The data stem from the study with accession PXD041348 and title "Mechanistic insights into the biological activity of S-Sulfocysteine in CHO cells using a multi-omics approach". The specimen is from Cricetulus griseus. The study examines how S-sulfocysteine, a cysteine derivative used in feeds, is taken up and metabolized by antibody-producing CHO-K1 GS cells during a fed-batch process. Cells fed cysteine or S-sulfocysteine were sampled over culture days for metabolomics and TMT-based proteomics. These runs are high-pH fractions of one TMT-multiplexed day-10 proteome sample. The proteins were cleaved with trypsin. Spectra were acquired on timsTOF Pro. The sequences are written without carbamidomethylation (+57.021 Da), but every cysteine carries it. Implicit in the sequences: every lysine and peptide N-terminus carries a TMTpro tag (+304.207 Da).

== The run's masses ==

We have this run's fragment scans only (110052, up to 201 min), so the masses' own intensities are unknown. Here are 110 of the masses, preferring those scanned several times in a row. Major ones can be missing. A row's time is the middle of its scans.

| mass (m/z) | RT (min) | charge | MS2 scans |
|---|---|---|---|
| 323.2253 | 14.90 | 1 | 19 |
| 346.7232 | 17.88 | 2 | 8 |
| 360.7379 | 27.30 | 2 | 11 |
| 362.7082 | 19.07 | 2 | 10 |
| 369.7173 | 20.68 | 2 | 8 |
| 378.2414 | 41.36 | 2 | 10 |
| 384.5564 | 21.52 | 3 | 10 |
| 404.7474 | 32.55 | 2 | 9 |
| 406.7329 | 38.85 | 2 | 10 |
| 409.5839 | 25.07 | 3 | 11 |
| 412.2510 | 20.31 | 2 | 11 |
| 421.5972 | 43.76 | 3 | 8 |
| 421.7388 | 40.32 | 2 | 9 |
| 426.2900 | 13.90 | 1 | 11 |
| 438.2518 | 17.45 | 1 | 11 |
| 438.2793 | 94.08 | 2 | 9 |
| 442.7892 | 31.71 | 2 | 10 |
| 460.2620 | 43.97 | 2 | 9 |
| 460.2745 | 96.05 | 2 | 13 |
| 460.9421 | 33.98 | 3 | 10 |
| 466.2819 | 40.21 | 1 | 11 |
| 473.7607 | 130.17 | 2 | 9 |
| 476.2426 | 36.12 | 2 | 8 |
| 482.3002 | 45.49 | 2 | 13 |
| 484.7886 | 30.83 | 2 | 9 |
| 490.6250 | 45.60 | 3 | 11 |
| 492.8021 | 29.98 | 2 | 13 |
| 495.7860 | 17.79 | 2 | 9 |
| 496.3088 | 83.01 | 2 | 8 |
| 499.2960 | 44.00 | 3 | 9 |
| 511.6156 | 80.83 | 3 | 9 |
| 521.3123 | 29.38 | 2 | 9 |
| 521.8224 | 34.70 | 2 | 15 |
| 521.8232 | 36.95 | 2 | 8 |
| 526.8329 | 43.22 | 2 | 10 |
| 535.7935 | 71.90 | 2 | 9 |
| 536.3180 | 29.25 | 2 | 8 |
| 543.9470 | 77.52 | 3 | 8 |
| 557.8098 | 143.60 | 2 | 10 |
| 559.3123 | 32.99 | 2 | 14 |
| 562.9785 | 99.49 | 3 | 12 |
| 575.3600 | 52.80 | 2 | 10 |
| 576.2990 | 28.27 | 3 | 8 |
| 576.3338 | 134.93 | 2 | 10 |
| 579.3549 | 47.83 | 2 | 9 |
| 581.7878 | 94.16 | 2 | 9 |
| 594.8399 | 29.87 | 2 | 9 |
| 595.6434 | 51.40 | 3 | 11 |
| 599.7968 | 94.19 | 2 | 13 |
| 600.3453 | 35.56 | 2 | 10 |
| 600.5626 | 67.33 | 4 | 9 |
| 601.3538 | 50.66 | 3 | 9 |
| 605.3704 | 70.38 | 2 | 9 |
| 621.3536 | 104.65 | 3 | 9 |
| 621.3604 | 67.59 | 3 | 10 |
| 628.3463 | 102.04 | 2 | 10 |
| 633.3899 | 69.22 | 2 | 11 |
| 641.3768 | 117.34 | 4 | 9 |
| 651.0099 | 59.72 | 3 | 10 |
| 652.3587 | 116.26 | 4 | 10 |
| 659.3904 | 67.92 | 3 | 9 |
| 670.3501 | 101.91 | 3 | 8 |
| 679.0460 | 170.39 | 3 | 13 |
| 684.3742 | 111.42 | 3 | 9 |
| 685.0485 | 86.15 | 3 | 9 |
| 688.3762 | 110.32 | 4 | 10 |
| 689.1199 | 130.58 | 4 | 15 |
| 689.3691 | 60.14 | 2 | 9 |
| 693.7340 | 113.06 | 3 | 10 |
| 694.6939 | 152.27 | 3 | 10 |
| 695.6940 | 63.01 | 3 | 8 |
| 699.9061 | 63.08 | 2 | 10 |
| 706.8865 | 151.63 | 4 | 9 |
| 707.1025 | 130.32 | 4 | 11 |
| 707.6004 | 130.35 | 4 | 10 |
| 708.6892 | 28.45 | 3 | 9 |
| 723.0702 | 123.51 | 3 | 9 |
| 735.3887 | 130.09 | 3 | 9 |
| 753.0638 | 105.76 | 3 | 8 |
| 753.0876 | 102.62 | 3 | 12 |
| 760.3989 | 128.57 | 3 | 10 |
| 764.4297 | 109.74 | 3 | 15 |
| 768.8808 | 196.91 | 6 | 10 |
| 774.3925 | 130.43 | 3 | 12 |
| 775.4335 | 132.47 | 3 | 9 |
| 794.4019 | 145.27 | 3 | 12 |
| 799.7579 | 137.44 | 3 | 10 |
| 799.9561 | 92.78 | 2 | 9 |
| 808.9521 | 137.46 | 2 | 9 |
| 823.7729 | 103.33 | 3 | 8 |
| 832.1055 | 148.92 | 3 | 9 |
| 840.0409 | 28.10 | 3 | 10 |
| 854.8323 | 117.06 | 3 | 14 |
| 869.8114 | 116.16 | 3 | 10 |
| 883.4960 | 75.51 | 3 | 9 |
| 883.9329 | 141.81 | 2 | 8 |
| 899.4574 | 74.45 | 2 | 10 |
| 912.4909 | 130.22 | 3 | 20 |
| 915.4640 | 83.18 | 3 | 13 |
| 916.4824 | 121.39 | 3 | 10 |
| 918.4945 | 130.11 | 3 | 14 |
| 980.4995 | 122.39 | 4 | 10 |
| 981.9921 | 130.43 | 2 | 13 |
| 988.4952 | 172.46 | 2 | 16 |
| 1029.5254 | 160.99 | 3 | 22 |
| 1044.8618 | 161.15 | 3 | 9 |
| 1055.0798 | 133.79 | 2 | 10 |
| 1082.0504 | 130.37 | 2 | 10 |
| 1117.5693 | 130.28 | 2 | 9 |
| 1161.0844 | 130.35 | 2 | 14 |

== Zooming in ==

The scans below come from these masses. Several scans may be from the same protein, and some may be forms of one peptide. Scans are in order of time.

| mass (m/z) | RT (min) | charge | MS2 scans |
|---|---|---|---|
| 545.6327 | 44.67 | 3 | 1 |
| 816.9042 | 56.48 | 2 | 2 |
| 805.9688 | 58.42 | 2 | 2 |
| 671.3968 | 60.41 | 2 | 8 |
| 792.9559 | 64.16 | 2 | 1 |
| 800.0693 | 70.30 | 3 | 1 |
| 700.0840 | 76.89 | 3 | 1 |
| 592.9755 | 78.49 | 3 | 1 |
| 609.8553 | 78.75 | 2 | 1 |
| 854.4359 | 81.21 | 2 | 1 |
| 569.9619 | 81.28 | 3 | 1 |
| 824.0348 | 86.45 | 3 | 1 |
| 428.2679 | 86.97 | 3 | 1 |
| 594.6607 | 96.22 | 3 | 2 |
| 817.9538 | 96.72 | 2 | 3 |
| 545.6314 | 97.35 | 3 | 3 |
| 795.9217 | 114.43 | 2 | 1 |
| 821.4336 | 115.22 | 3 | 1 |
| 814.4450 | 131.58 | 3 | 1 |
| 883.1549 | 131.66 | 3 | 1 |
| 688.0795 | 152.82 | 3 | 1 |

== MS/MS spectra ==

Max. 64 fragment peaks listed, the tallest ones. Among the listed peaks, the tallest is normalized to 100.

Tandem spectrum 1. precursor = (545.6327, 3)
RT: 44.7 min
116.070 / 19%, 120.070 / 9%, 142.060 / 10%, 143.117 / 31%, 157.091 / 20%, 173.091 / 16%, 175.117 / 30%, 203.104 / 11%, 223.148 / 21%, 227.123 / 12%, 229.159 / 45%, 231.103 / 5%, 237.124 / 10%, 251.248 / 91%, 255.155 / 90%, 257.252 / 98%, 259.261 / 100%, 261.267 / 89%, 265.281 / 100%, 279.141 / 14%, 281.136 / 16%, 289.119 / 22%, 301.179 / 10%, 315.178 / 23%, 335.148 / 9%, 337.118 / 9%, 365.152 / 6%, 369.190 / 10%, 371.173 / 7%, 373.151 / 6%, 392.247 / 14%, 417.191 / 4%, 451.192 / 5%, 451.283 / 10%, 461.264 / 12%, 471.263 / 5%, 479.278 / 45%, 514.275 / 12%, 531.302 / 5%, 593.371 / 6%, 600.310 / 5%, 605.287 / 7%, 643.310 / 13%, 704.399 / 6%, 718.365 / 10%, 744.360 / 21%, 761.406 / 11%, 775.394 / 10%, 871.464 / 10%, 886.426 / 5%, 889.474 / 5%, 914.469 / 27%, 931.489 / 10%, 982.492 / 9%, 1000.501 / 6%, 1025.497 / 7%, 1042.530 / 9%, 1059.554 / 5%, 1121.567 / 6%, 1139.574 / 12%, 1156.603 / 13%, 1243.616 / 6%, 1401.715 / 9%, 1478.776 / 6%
Fragment assignments: 175.12 [y1] | 531.30 [y4] | 931.49 [y8] | 1059.55 [y9] | 1156.60 [y10] | 1243.62 [y11] | 392.25 [b1] | 479.28 [b2] | 704.40 [b4] | 761.41 [b5] | 514.28 [y4-NH3] | 643.31 [y5-NH3] | 744.36 [y6-NH3] | 914.47 [y8-NH3] | 1042.53 [y9-NH3] | 1139.57 [y10-NH3] | 461.26 [b2-H2O] | 451.28 [a2]
Suggested sequence: SSPQGLTEAERR
How sure: high, 99%
Source protein: Nuclear factor NF-kappa-B p100 subunit (Nfkb2, A0A9J7JKN4)

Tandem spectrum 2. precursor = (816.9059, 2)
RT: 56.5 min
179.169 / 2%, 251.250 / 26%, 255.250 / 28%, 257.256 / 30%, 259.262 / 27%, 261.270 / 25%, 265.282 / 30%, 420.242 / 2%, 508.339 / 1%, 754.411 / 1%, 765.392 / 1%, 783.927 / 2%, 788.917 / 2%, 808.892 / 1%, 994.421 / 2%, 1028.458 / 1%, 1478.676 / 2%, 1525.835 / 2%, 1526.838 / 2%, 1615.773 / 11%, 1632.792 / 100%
Fragment assignments: 508.34 [y2] | 754.41 [y4] | 420.24 [b1] | 994.42 [b6] | 1632.79 [p]
Suggested sequence: DNACNDMGK
How sure: fairly high, 90%
Source protein: Protein C10 (CUNH12orf57, G3GUQ4)

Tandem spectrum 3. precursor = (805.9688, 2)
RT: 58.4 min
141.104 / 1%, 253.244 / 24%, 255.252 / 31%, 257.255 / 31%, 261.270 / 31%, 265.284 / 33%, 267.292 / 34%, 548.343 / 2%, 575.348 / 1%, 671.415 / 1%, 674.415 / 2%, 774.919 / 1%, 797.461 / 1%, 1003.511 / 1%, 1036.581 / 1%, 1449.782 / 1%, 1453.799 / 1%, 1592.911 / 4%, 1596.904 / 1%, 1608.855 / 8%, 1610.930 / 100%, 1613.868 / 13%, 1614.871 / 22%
Fragment assignments: 1036.58 [y6] | 575.35 [b3] | 674.42 [b4] | 797.46 [p-NH3++] | 1610.93 [p]
Suggested sequence: AQAVEQQTK
How sure: fairly high, 90%
Source protein: Bromodomain PHD finger transcription factor (A0A8C2MH82)

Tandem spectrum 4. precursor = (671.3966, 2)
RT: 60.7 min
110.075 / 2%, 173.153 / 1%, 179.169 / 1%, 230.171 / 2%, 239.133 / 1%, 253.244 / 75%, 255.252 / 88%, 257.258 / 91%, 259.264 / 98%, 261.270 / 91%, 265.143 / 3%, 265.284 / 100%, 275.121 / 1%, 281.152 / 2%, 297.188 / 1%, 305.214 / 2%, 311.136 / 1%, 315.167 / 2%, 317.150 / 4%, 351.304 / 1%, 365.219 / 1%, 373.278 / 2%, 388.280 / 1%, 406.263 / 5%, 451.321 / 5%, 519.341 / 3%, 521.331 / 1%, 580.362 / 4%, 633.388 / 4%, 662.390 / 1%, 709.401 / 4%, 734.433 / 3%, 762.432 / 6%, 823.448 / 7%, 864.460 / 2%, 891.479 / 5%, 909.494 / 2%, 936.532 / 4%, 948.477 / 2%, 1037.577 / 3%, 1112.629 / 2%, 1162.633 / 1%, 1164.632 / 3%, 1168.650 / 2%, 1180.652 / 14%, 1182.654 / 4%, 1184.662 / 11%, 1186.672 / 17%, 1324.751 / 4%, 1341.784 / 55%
Fragment assignments: none made
Suggested sequence: no peptide assigned

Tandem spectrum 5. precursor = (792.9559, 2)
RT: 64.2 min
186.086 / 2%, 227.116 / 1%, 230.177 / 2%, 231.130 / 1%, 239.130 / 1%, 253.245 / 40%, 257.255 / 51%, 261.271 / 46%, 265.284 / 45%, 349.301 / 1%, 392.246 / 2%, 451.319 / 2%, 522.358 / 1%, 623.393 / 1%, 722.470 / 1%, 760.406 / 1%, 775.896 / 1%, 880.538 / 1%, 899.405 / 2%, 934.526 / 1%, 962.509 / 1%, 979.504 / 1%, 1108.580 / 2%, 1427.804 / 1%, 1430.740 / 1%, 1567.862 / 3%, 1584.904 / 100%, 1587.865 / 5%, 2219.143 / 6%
Fragment assignments: 451.32 [y1] | 522.36 [y2] | 722.47 [y4] | 880.54 [y6] | 392.25 [b1] | 962.51 [b7] | 1584.90 [p]
Suggested sequence: SPSESAVTAK
How sure: fairly high, 90%
Source protein: Bromodomain PHD finger transcription factor (A0A8C2MH82)

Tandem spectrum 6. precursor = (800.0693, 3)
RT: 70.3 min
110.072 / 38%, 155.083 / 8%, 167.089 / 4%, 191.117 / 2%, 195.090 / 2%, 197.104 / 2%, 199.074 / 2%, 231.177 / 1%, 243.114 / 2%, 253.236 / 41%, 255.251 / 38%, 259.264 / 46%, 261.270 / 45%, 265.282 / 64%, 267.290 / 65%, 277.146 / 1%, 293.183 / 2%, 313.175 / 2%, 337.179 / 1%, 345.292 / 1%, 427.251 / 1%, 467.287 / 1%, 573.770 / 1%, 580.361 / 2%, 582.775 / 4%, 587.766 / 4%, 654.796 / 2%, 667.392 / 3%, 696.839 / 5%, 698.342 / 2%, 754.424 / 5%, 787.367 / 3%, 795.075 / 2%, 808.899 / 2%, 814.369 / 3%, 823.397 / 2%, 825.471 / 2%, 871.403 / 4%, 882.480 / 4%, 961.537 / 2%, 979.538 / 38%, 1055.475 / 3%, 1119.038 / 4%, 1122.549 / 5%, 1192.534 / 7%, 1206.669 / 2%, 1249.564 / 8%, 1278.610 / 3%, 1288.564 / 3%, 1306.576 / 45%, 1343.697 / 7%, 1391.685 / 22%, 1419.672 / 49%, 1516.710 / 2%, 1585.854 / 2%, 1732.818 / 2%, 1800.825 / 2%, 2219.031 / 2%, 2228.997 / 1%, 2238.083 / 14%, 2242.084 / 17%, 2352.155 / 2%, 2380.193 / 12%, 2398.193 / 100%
Fragment assignments: 580.36 [y2] | 667.39 [y3] | 754.42 [y4] | 825.47 [y5] | 882.48 [y6] | 979.54 [y7] | 1206.67 [y10] | 814.37 [b4] | 871.40 [b5] | 1055.48 [b7] | 1192.53 [b8] | 1249.56 [b9] | 1306.58 [b10] | 1419.67 [b11] | 1516.71 [b12] | 787.37 [b13++] | 961.54 [y7-H2O] | 587.77 [b8-H2O++] | 1288.56 [b10-H2O] | 1800.83 [b16-H2O] | 2398.19 [p] | 110.07 [H immonium]
Suggested sequence: YGCEGPSHGGLPGASSEK
How sure: high, 99%
Source protein: Nuclear factor NF-kappa-B p100 subunit (Nfkb2, A0A9J7JKN4)

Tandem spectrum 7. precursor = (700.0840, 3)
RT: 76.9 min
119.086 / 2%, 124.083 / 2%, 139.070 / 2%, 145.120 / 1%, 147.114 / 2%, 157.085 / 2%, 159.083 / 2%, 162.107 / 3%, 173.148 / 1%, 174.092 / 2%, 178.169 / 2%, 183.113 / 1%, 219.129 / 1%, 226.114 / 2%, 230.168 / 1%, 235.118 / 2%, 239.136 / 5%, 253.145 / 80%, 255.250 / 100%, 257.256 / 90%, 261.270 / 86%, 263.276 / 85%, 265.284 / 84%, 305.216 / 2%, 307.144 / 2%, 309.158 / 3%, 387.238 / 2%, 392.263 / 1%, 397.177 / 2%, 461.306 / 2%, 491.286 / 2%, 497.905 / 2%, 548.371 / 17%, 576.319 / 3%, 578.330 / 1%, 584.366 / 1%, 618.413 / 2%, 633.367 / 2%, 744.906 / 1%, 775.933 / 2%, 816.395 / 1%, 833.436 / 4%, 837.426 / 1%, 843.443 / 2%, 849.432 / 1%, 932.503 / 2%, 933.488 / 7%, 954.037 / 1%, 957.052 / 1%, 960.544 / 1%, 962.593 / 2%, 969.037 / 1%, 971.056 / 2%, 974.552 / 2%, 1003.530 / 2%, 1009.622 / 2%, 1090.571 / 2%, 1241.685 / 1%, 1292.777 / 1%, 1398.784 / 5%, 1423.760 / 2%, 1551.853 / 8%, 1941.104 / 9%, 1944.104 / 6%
Fragment assignments: 548.37 [y2] | 461.31 [b2] | 833.44 [b6] | 932.50 [b7] | 1003.53 [b8] | 775.93 [b10++] | 305.22 [cleaved tag]
Suggested sequence: GVDAGEVAKDPK
How sure: fairly high, 90%
Source protein: Nuclear factor NF-kappa-B p100 subunit (Nfkb2, A0A9J7JKN4)

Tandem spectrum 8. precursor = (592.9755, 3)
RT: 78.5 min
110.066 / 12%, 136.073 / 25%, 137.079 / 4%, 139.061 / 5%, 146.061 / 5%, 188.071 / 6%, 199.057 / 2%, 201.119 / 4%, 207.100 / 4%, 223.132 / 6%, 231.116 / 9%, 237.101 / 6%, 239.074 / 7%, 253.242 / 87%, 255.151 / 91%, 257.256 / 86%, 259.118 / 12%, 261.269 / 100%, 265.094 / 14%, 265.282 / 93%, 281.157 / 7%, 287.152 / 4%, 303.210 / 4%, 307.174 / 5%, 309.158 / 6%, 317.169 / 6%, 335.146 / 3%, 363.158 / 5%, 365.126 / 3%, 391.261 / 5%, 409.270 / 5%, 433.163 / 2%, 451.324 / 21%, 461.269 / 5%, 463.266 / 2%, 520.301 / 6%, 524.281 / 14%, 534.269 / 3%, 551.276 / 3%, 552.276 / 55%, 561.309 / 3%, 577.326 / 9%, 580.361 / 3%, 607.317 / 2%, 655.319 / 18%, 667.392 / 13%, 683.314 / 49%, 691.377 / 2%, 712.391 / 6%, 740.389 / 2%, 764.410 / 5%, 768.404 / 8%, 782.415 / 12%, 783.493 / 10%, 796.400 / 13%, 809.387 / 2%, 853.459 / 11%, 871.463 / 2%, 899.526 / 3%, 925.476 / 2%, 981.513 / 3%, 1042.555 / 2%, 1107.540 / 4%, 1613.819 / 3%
Fragment assignments: 451.32 [y1] | 580.36 [y2] | 667.39 [y3] | 782.42 [y4] | 853.46 [y5] | 981.51 [y6] | 552.28 [b2] | 683.31 [b3] | 796.40 [b4] | 764.41 [y4-H2O] | 534.27 [b2-H2O] | 524.28 [a2] | 655.32 [a3] | 768.40 [a4]
Suggested sequence: SCMLQADSEK
How sure: high, 99%
Source protein: Arf-GAP with coiled-coil, ANK repeat and PH domain-containing protein (I79_000610, G3GSJ5)

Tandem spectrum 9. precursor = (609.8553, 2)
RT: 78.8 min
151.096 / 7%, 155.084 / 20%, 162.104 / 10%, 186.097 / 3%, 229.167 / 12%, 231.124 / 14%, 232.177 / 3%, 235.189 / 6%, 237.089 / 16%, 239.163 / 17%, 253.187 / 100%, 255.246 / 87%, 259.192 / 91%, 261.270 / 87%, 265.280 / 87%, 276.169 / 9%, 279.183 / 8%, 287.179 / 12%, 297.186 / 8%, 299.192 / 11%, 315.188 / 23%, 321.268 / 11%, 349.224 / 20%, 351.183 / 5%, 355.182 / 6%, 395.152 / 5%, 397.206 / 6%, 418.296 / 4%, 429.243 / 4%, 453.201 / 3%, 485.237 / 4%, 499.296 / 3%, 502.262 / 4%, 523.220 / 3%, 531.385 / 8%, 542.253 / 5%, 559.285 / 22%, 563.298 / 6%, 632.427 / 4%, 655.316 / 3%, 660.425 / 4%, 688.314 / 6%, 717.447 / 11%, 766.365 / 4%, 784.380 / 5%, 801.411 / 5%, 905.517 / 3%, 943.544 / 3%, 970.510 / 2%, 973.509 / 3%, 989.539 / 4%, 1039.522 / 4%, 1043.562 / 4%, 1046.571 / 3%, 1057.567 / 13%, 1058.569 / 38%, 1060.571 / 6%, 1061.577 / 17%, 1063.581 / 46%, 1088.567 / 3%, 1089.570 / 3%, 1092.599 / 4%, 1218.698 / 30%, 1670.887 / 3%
Fragment assignments: 276.17 [y2] | 502.26 [y4] | 559.29 [y5] | 801.41 [y7] | 418.30 [b1] | 531.39 [b2] | 660.43 [b3] | 717.45 [b4] | 943.54 [b6] | 485.24 [y4-NH3] | 542.25 [y5-NH3] | 784.38 [y7-NH3] | 632.43 [a3] | 1218.70 [p]
Suggested sequence: LLEGPETR
How sure: fairly high, 90%
Source protein: Nuclear factor NF-kappa-B p100 subunit (Nfkb2, A0A9J7JKN4)

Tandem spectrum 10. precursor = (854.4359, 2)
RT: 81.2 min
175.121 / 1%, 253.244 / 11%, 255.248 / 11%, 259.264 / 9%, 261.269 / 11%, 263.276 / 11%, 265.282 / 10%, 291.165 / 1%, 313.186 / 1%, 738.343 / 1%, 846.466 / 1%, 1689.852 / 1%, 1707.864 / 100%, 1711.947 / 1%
Fragment assignments: 175.12 [y1] | 738.34 [b4] | 1707.86 [p]
Suggested sequence: ECGSPSELLQQR
How sure: low, 60%
Source protein: Multidrug resistance-associated protein 1 (Abcc1, A0A8C2M1N3), if the peptide is right

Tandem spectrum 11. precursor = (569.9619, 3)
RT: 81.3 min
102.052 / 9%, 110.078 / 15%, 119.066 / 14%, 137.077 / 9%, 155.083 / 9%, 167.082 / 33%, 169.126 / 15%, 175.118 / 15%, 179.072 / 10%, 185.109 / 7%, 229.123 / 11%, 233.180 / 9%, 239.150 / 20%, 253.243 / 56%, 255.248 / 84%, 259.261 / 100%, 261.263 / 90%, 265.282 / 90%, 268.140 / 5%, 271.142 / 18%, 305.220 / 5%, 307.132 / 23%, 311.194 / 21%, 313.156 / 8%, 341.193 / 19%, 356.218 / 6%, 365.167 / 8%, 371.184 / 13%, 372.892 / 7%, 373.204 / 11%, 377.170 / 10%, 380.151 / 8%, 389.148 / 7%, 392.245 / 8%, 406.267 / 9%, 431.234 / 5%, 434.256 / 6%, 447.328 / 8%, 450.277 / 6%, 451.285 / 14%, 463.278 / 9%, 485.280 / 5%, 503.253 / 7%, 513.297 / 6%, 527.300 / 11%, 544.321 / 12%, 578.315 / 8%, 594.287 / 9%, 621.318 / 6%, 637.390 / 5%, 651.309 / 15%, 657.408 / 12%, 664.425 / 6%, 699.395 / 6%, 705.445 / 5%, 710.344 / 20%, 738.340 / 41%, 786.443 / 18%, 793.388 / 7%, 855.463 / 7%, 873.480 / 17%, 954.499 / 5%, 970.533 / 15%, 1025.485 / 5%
Fragment assignments: 175.12 [y1] | 431.23 [y3] | 544.32 [y4] | 657.41 [y5] | 786.44 [y6] | 873.48 [y7] | 970.53 [y8] | 434.26 [b1] | 594.29 [b2] | 651.31 [b3] | 738.34 [b4] | 527.30 [y4-NH3] | 855.46 [y7-H2O] | 406.27 [a1] | 710.34 [a4]
Suggested sequence: ECGSPSELLQQR
How sure: high, 99%
Source protein: Multidrug resistance-associated protein 1 (Abcc1, A0A8C2M1N3)

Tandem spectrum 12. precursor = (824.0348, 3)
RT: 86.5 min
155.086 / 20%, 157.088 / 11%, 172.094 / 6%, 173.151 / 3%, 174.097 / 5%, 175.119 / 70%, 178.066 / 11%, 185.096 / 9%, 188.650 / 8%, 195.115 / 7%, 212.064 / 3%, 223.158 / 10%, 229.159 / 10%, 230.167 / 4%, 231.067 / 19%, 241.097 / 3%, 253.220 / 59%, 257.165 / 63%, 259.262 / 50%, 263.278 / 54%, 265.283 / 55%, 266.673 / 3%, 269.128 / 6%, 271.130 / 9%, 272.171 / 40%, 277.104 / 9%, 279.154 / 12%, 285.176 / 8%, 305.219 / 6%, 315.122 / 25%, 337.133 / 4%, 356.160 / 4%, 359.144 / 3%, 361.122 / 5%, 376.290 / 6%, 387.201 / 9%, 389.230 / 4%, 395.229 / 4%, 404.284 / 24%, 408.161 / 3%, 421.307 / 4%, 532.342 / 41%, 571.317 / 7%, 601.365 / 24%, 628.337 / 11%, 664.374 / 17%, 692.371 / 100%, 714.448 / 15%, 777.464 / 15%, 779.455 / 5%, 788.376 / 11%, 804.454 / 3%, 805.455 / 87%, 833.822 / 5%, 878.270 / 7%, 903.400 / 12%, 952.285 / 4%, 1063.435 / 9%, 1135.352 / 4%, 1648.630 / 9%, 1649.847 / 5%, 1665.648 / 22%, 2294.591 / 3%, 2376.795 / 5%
Fragment assignments: 175.12 [y1] | 272.17 [y2] | 387.20 [y3] | 571.32 [y5] | 628.34 [y6] | 788.38 [y7] | 903.40 [y8] | 1063.44 [y9] | 1665.65 [y15] | 404.28 [b1] | 532.34 [b2] | 692.37 [b3] | 805.46 [b4] | 185.10 [y3-H2O++] | 1648.63 [y15-NH3] | 376.29 [a1] | 664.37 [a3] | 777.46 [a4]
Suggested sequence: VQCIPGNSSCCDCGLADPR
How sure: high, 99%
Source protein: Arf-GAP with coiled-coil, ANK repeat and PH domain-containing protein (I79_000610, G3GSJ5)

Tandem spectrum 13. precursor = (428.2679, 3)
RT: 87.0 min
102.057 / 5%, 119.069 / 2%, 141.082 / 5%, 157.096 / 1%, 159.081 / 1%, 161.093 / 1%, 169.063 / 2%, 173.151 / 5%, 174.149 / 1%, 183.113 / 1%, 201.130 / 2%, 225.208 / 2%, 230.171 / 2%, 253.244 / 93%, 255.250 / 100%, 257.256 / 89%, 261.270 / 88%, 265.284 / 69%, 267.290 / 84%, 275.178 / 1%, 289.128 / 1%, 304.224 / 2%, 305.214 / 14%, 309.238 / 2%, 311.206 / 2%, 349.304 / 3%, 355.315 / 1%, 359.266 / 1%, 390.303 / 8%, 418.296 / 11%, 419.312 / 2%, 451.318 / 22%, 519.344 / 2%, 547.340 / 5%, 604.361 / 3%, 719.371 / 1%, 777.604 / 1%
Fragment assignments: none made
Suggested sequence: no reliable match

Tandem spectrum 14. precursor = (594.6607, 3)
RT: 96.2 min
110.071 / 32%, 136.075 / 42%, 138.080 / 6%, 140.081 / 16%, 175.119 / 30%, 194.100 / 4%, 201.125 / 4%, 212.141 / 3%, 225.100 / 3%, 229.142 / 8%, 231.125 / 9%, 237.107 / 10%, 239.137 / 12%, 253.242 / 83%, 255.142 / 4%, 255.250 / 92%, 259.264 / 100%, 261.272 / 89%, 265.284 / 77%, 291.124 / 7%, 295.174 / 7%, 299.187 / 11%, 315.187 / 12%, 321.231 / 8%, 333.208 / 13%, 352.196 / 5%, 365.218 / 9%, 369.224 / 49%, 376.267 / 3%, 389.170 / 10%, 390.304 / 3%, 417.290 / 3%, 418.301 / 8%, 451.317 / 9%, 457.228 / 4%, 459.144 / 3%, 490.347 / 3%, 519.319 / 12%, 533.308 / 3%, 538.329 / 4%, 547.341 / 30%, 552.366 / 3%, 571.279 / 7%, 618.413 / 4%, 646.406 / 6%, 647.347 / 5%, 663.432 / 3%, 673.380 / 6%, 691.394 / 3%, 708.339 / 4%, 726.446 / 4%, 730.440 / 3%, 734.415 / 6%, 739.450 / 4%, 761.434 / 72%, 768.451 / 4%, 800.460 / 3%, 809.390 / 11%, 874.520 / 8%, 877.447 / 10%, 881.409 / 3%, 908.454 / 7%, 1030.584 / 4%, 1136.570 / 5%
Fragment assignments: 175.12 [y1] | 369.22 [y3] | 571.28 [y5] | 708.34 [y6] | 809.39 [y7] | 908.45 [y8] | 1136.57 [y10] | 418.30 [b1] | 547.34 [b2] | 646.41 [b3] | 761.43 [b4] | 874.52 [b5] | 255.14 [y2-NH3] | 352.20 [y3-NH3] | 390.30 [a1] | 618.41 [a3] | 457.23 [internal-EVDL] | 110.07 [H immonium]
Suggested sequence: IEVDLVTHSDPPR
How sure: high, 99%
Source protein: Nuclear factor NF-kappa-B p100 subunit (Nfkb2, A0A9J7JKN4)

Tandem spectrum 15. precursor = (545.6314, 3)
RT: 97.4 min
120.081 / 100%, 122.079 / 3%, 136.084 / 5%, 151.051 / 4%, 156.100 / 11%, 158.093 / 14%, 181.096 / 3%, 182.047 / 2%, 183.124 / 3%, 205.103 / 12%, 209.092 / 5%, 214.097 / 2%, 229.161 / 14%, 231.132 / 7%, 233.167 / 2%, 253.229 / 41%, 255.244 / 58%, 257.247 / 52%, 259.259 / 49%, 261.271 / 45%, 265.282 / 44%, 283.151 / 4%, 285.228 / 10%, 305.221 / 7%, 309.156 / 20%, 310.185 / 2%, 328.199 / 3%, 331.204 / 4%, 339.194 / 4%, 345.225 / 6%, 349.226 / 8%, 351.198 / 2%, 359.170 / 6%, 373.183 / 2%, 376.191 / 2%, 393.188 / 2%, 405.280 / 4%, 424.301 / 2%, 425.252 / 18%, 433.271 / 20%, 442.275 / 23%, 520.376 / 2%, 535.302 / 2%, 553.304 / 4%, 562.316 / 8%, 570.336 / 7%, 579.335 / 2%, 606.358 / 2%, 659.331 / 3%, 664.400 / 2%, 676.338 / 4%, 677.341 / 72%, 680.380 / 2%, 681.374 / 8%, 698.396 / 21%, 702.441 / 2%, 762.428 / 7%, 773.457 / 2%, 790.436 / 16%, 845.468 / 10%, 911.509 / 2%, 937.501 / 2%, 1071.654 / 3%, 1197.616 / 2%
Fragment assignments: 345.23 [y3] | 442.28 [y4] | 570.34 [y5] | 698.40 [y6] | 845.47 [y7] | 433.27 [b1] | 562.32 [b2] | 677.34 [b3] | 790.44 [b4] | 937.50 [b5] | 158.09 [y1-NH3] | 328.20 [y3-NH3] | 425.25 [y4-NH3] | 553.30 [y5-NH3] | 681.37 [y6-NH3] | 659.33 [b3-H2O] | 405.28 [a1] | 762.43 [a4] | 120.08 [F immonium]
Suggested sequence: QEDLFQQPGLR
How sure: high, 99%
Source protein: Type II inositol 1,4,5-trisphosphate 5-phosphatase (Inpp5b, A0A9J7FCJ0)

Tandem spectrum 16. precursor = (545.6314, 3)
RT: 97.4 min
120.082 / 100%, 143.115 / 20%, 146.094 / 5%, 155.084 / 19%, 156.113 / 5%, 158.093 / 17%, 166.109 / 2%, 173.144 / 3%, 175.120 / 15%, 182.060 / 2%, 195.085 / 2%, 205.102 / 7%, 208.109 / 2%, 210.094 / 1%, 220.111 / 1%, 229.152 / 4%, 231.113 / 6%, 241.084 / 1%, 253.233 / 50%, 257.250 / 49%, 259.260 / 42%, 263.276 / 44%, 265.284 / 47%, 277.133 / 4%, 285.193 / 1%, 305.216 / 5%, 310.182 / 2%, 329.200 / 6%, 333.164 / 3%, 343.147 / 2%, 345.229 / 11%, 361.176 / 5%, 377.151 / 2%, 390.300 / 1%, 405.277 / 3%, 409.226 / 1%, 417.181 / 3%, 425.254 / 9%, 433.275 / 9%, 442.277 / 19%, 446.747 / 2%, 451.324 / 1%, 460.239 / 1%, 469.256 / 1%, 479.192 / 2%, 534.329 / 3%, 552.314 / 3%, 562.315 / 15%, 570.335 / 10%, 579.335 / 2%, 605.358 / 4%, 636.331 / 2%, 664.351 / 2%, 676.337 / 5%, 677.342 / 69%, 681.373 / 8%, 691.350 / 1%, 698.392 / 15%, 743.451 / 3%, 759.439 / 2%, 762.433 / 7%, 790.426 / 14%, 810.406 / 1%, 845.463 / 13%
Same precursor as scan 15 and at about the same time. Recurring here: that scan's b1, b2, b3, b4, y4, y5, y6 and y7.
Fragment assignments: 175.12 [y1] | 442.28 [y4] | 570.34 [y5] | 698.39 [y6] | 845.46 [y7] | 433.28 [b1] | 562.32 [b2] | 677.34 [b3] | 790.43 [b4] | 158.09 [y1-NH3] | 425.25 [y4-NH3] | 681.37 [y6-NH3] | 405.28 [a1] | 762.43 [a4] | 120.08 [F immonium] | 305.22 [cleaved tag]
Suggested sequence: QEDLFQQPGLR
How sure: high, 99%
Source protein: Type II inositol 1,4,5-trisphosphate 5-phosphatase (Inpp5b, A0A9J7FCJ0)

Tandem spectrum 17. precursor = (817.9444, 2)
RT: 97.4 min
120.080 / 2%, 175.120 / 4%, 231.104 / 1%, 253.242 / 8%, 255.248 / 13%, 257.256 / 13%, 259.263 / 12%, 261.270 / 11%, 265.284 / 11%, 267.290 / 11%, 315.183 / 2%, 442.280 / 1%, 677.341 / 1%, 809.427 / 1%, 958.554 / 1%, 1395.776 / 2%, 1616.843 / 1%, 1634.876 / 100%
Same neutral mass as scan 16, at another charge and at about the same time. Recurring here: scan 16's b3, y1 and y4.
Fragment assignments: 175.12 [y1] | 442.28 [y4] | 958.55 [y8] | 677.34 [b3] | 809.43 [p-NH3++] | 1634.88 [p] | 120.08 [F immonium]
Suggested sequence: QEDLFQQPGLR
How sure: fairly high, 90%
Source protein: Type II inositol 1,4,5-trisphosphate 5-phosphatase (Inpp5b, A0A9J7FCJ0)

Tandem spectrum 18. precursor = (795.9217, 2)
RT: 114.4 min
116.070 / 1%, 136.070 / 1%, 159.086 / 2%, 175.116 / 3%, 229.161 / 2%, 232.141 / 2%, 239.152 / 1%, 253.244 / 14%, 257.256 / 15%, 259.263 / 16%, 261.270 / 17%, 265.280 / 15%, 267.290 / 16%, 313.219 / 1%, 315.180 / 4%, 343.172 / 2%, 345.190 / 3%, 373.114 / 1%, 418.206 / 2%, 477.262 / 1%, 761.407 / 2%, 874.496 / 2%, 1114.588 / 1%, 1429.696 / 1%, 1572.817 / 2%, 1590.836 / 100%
Fragment assignments: 175.12 [y1] | 232.14 [y2] | 418.21 [y4] | 1114.59 [y11] | 477.26 [b2] | 761.41 [b5] | 874.50 [b6] | 1590.84 [p]
Suggested sequence: GDLGNILADADGR
How sure: fairly high, 90%
Source protein: Copper chaperone for superoxide dismutase (Ccs, G3I4K4)

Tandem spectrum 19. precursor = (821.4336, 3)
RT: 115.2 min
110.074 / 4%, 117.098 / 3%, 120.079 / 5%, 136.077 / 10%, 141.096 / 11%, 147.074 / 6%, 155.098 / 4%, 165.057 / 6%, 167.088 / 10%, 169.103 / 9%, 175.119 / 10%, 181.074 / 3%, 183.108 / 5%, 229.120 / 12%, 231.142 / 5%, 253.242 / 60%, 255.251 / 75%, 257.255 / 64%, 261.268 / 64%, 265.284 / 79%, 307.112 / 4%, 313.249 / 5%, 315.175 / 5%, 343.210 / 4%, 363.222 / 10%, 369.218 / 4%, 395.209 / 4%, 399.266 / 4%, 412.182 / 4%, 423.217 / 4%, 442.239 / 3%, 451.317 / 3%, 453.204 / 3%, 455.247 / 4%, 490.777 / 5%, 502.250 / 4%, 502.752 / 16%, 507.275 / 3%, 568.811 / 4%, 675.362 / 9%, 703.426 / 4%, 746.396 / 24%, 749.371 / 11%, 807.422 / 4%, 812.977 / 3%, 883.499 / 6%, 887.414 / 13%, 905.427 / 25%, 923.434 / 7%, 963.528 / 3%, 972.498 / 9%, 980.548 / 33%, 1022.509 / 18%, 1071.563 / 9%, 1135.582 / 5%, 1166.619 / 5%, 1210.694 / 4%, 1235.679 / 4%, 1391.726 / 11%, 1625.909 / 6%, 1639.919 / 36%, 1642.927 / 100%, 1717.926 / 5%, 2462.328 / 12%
Fragment assignments: 175.12 [y1] | 883.50 [y8] | 980.55 [y9] | 490.78 [y9++] | 1166.62 [y11] | 1391.73 [y13] | 675.36 [b4] | 746.40 [b5] | 972.50 [b7] | 1071.56 [b8] | 963.53 [y9-NH3]
Suggested sequence: DPSAAPEVPQGEPPALDALQR
How sure: fairly high, 90%
Source protein: Nuclear factor NF-kappa-B p100 subunit (Nfkb2, A0A9J7JKN4)

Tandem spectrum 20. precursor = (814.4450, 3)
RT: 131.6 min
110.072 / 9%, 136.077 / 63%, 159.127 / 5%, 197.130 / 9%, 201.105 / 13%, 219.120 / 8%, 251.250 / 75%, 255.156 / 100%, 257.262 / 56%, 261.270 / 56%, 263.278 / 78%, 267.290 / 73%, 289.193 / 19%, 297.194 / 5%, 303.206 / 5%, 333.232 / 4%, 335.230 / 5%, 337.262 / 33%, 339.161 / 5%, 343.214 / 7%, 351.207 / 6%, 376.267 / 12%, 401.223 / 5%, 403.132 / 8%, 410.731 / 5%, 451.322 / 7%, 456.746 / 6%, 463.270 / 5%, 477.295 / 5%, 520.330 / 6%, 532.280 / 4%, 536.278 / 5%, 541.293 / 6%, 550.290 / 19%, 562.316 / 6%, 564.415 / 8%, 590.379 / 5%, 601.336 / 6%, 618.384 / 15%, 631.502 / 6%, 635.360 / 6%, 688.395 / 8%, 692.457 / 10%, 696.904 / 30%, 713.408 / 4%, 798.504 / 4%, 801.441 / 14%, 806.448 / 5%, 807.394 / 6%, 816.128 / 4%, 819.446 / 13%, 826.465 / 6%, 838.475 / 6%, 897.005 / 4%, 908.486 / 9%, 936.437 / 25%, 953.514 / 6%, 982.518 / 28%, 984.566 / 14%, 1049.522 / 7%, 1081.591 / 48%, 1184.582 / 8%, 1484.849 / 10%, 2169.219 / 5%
Fragment assignments: 451.32 [y1] | 564.42 [y2] | 692.46 [y3] | 984.57 [y5] | 696.90 [y9++] | 635.36 [b3] | 936.44 [b6] | 1049.52 [b7] | 688.40 [y9-NH3++] | 136.08 [Y immonium]
Suggested sequence: AVCGEDLPPLTYEQLK
How sure: fairly high, 90%
Source protein: Lanosterol 14-alpha demethylase (LOC100762189, G3GXG4)

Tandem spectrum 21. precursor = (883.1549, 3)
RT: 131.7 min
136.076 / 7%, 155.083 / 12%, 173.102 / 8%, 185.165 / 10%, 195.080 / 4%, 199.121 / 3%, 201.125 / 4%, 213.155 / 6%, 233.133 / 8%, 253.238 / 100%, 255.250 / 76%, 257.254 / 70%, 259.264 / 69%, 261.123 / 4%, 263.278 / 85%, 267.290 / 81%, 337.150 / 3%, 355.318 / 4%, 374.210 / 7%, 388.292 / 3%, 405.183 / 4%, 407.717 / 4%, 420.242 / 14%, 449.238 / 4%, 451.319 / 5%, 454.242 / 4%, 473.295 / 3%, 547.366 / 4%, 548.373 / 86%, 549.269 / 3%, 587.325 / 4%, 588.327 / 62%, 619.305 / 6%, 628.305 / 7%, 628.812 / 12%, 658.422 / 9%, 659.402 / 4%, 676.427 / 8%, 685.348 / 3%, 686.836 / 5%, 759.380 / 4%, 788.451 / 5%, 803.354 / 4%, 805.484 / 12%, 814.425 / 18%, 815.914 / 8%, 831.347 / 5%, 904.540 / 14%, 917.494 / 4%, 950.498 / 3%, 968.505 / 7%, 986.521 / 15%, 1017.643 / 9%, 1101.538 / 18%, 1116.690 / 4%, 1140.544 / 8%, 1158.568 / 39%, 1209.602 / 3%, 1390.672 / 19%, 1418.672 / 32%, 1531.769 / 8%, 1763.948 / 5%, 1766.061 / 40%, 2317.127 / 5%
Fragment assignments: 451.32 [y1] | 548.37 [y2] | 676.43 [y3] | 805.48 [y4] | 904.54 [y5] | 1017.64 [y6] | 1116.69 [y7] | 420.24 [b1] | 588.33 [b3] | 814.43 [b5] | 986.52 [b7] | 1101.54 [b8] | 1158.57 [b9] | 1418.67 [b11] | 1531.77 [b12] | 658.42 [y3-H2O] | 659.40 [y3-NH3] | 788.45 [y4-NH3] | 968.51 [b7-H2O] | 1140.54 [b9-H2O] | 1390.67 [a11] | 374.21 [internal-PYL] | 136.08 [Y immonium]
Suggested sequence: DPAPETADGPYLVIVEQPK
How sure: high, 99%
Source protein: Nuclear factor NF-kappa-B p100 subunit (Nfkb2, A0A9J7JKN4)

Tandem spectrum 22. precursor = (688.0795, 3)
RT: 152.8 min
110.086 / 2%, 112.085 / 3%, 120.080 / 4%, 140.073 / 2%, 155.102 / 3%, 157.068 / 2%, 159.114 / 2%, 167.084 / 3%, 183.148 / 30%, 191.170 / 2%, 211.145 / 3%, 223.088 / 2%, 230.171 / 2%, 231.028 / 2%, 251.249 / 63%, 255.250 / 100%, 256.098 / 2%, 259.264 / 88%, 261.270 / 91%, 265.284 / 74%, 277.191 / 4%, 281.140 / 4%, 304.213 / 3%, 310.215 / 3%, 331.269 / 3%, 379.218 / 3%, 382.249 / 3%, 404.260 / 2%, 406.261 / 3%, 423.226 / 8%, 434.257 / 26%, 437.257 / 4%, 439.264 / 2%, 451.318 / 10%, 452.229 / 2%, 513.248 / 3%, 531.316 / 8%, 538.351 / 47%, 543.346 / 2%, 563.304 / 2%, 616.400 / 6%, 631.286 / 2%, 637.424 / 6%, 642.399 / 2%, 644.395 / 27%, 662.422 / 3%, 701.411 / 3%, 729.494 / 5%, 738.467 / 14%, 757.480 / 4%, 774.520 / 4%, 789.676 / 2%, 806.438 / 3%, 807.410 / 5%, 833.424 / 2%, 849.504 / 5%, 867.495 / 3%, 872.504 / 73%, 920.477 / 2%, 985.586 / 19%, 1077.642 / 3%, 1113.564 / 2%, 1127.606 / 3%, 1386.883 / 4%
Fragment assignments: 451.32 [y1] | 538.35 [y2] | 637.42 [y3] | 738.47 [y4] | 867.50 [y5] | 1077.64 [y7] | 434.26 [b1] | 531.32 [b2] | 644.40 [b3] | 757.48 [b4] | 872.50 [b5] | 985.59 [b6] | 849.50 [y5-H2O] | 701.41 [y10-NH3++] | 406.26 [a1] | 616.40 [a3]
Suggested sequence: EPILDLPLETVSK
How sure: high, 99%
Source protein: Type II inositol 1,4,5-trisphosphate 5-phosphatase (Inpp5b, A0A9J7FCJ0)

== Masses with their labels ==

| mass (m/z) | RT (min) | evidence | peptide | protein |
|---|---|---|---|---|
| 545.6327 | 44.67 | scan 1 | SSPQGLTEAERR | Nfkb2 |
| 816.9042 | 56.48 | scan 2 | DNACNDMGK | CUNH12orf57 |
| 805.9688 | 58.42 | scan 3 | AQAVEQQTK | Bromodomain PHD finger transcription factor (A0A8C2MH82) |
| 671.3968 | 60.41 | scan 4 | unknown | - |
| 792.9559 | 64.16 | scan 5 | SPSESAVTAK | Bromodomain PHD finger transcription factor (A0A8C2MH82) |
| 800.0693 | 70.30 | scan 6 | YGCEGPSHGGLPGASSEK | Nfkb2 |
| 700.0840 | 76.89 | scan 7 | GVDAGEVAKDPK | Nfkb2 |
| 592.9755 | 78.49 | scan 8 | SCMLQADSEK | Arf-GAP with coiled-coil, ANK repeat and PH domain-containing protein (G3GSJ5) |
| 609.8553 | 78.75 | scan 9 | LLEGPETR | Nfkb2 |
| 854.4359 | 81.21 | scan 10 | ECGSPSELLQQR (uncertain) | Abcc1, if the peptide is right |
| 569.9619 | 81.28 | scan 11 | ECGSPSELLQQR | Abcc1 |
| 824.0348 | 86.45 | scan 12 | VQCIPGNSSCCDCGLADPR | Arf-GAP with coiled-coil, ANK repeat and PH domain-containing protein (G3GSJ5) |
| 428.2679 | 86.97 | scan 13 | unknown | - |
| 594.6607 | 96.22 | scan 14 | IEVDLVTHSDPPR | Nfkb2 |
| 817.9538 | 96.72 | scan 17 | QEDLFQQPGLR | Inpp5b |
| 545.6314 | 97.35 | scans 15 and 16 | QEDLFQQPGLR | Inpp5b |
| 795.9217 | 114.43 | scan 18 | GDLGNILADADGR | Ccs |
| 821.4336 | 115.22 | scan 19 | DPSAAPEVPQGEPPALDALQR | Nfkb2 |
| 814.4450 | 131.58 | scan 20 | AVCGEDLPPLTYEQLK | Lanosterol 14-alpha demethylase (G3GXG4) |
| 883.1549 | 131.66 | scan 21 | DPAPETADGPYLVIVEQPK | Nfkb2 |
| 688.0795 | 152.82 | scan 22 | EPILDLPLETVSK | Inpp5b |

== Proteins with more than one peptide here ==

- Scans 1, 6, 7, 9, 14, 19 and 21: 7 peptides of Nuclear factor NF-kappa-B p100 subunit (Nfkb2, A0A9J7JKN4). These scans cover residues 29-47, 55-72, 91-103, 161-172, 412-444 and 848-855 of its 902 residues.
- Scans 3 and 5: 2 peptides of Bromodomain PHD finger transcription factor (A0A8C2MH82). These scans cover residues 1235-1244 and 2033-2041 of its 3026 residues.
- Scans 8 and 12: 2 peptides of Arf-GAP with coiled-coil, ANK repeat and PH domain-containing protein (I79_000610, G3GSJ5). These scans cover residues 279-288 and 346-364 of its 852 residues.
- Scans 15, 16, 17 and 22: 2 peptides of Type II inositol 1,4,5-trisphosphate 5-phosphatase (Inpp5b, A0A9J7FCJ0). These scans cover residues 802-814 and 853-863 of its 999 residues.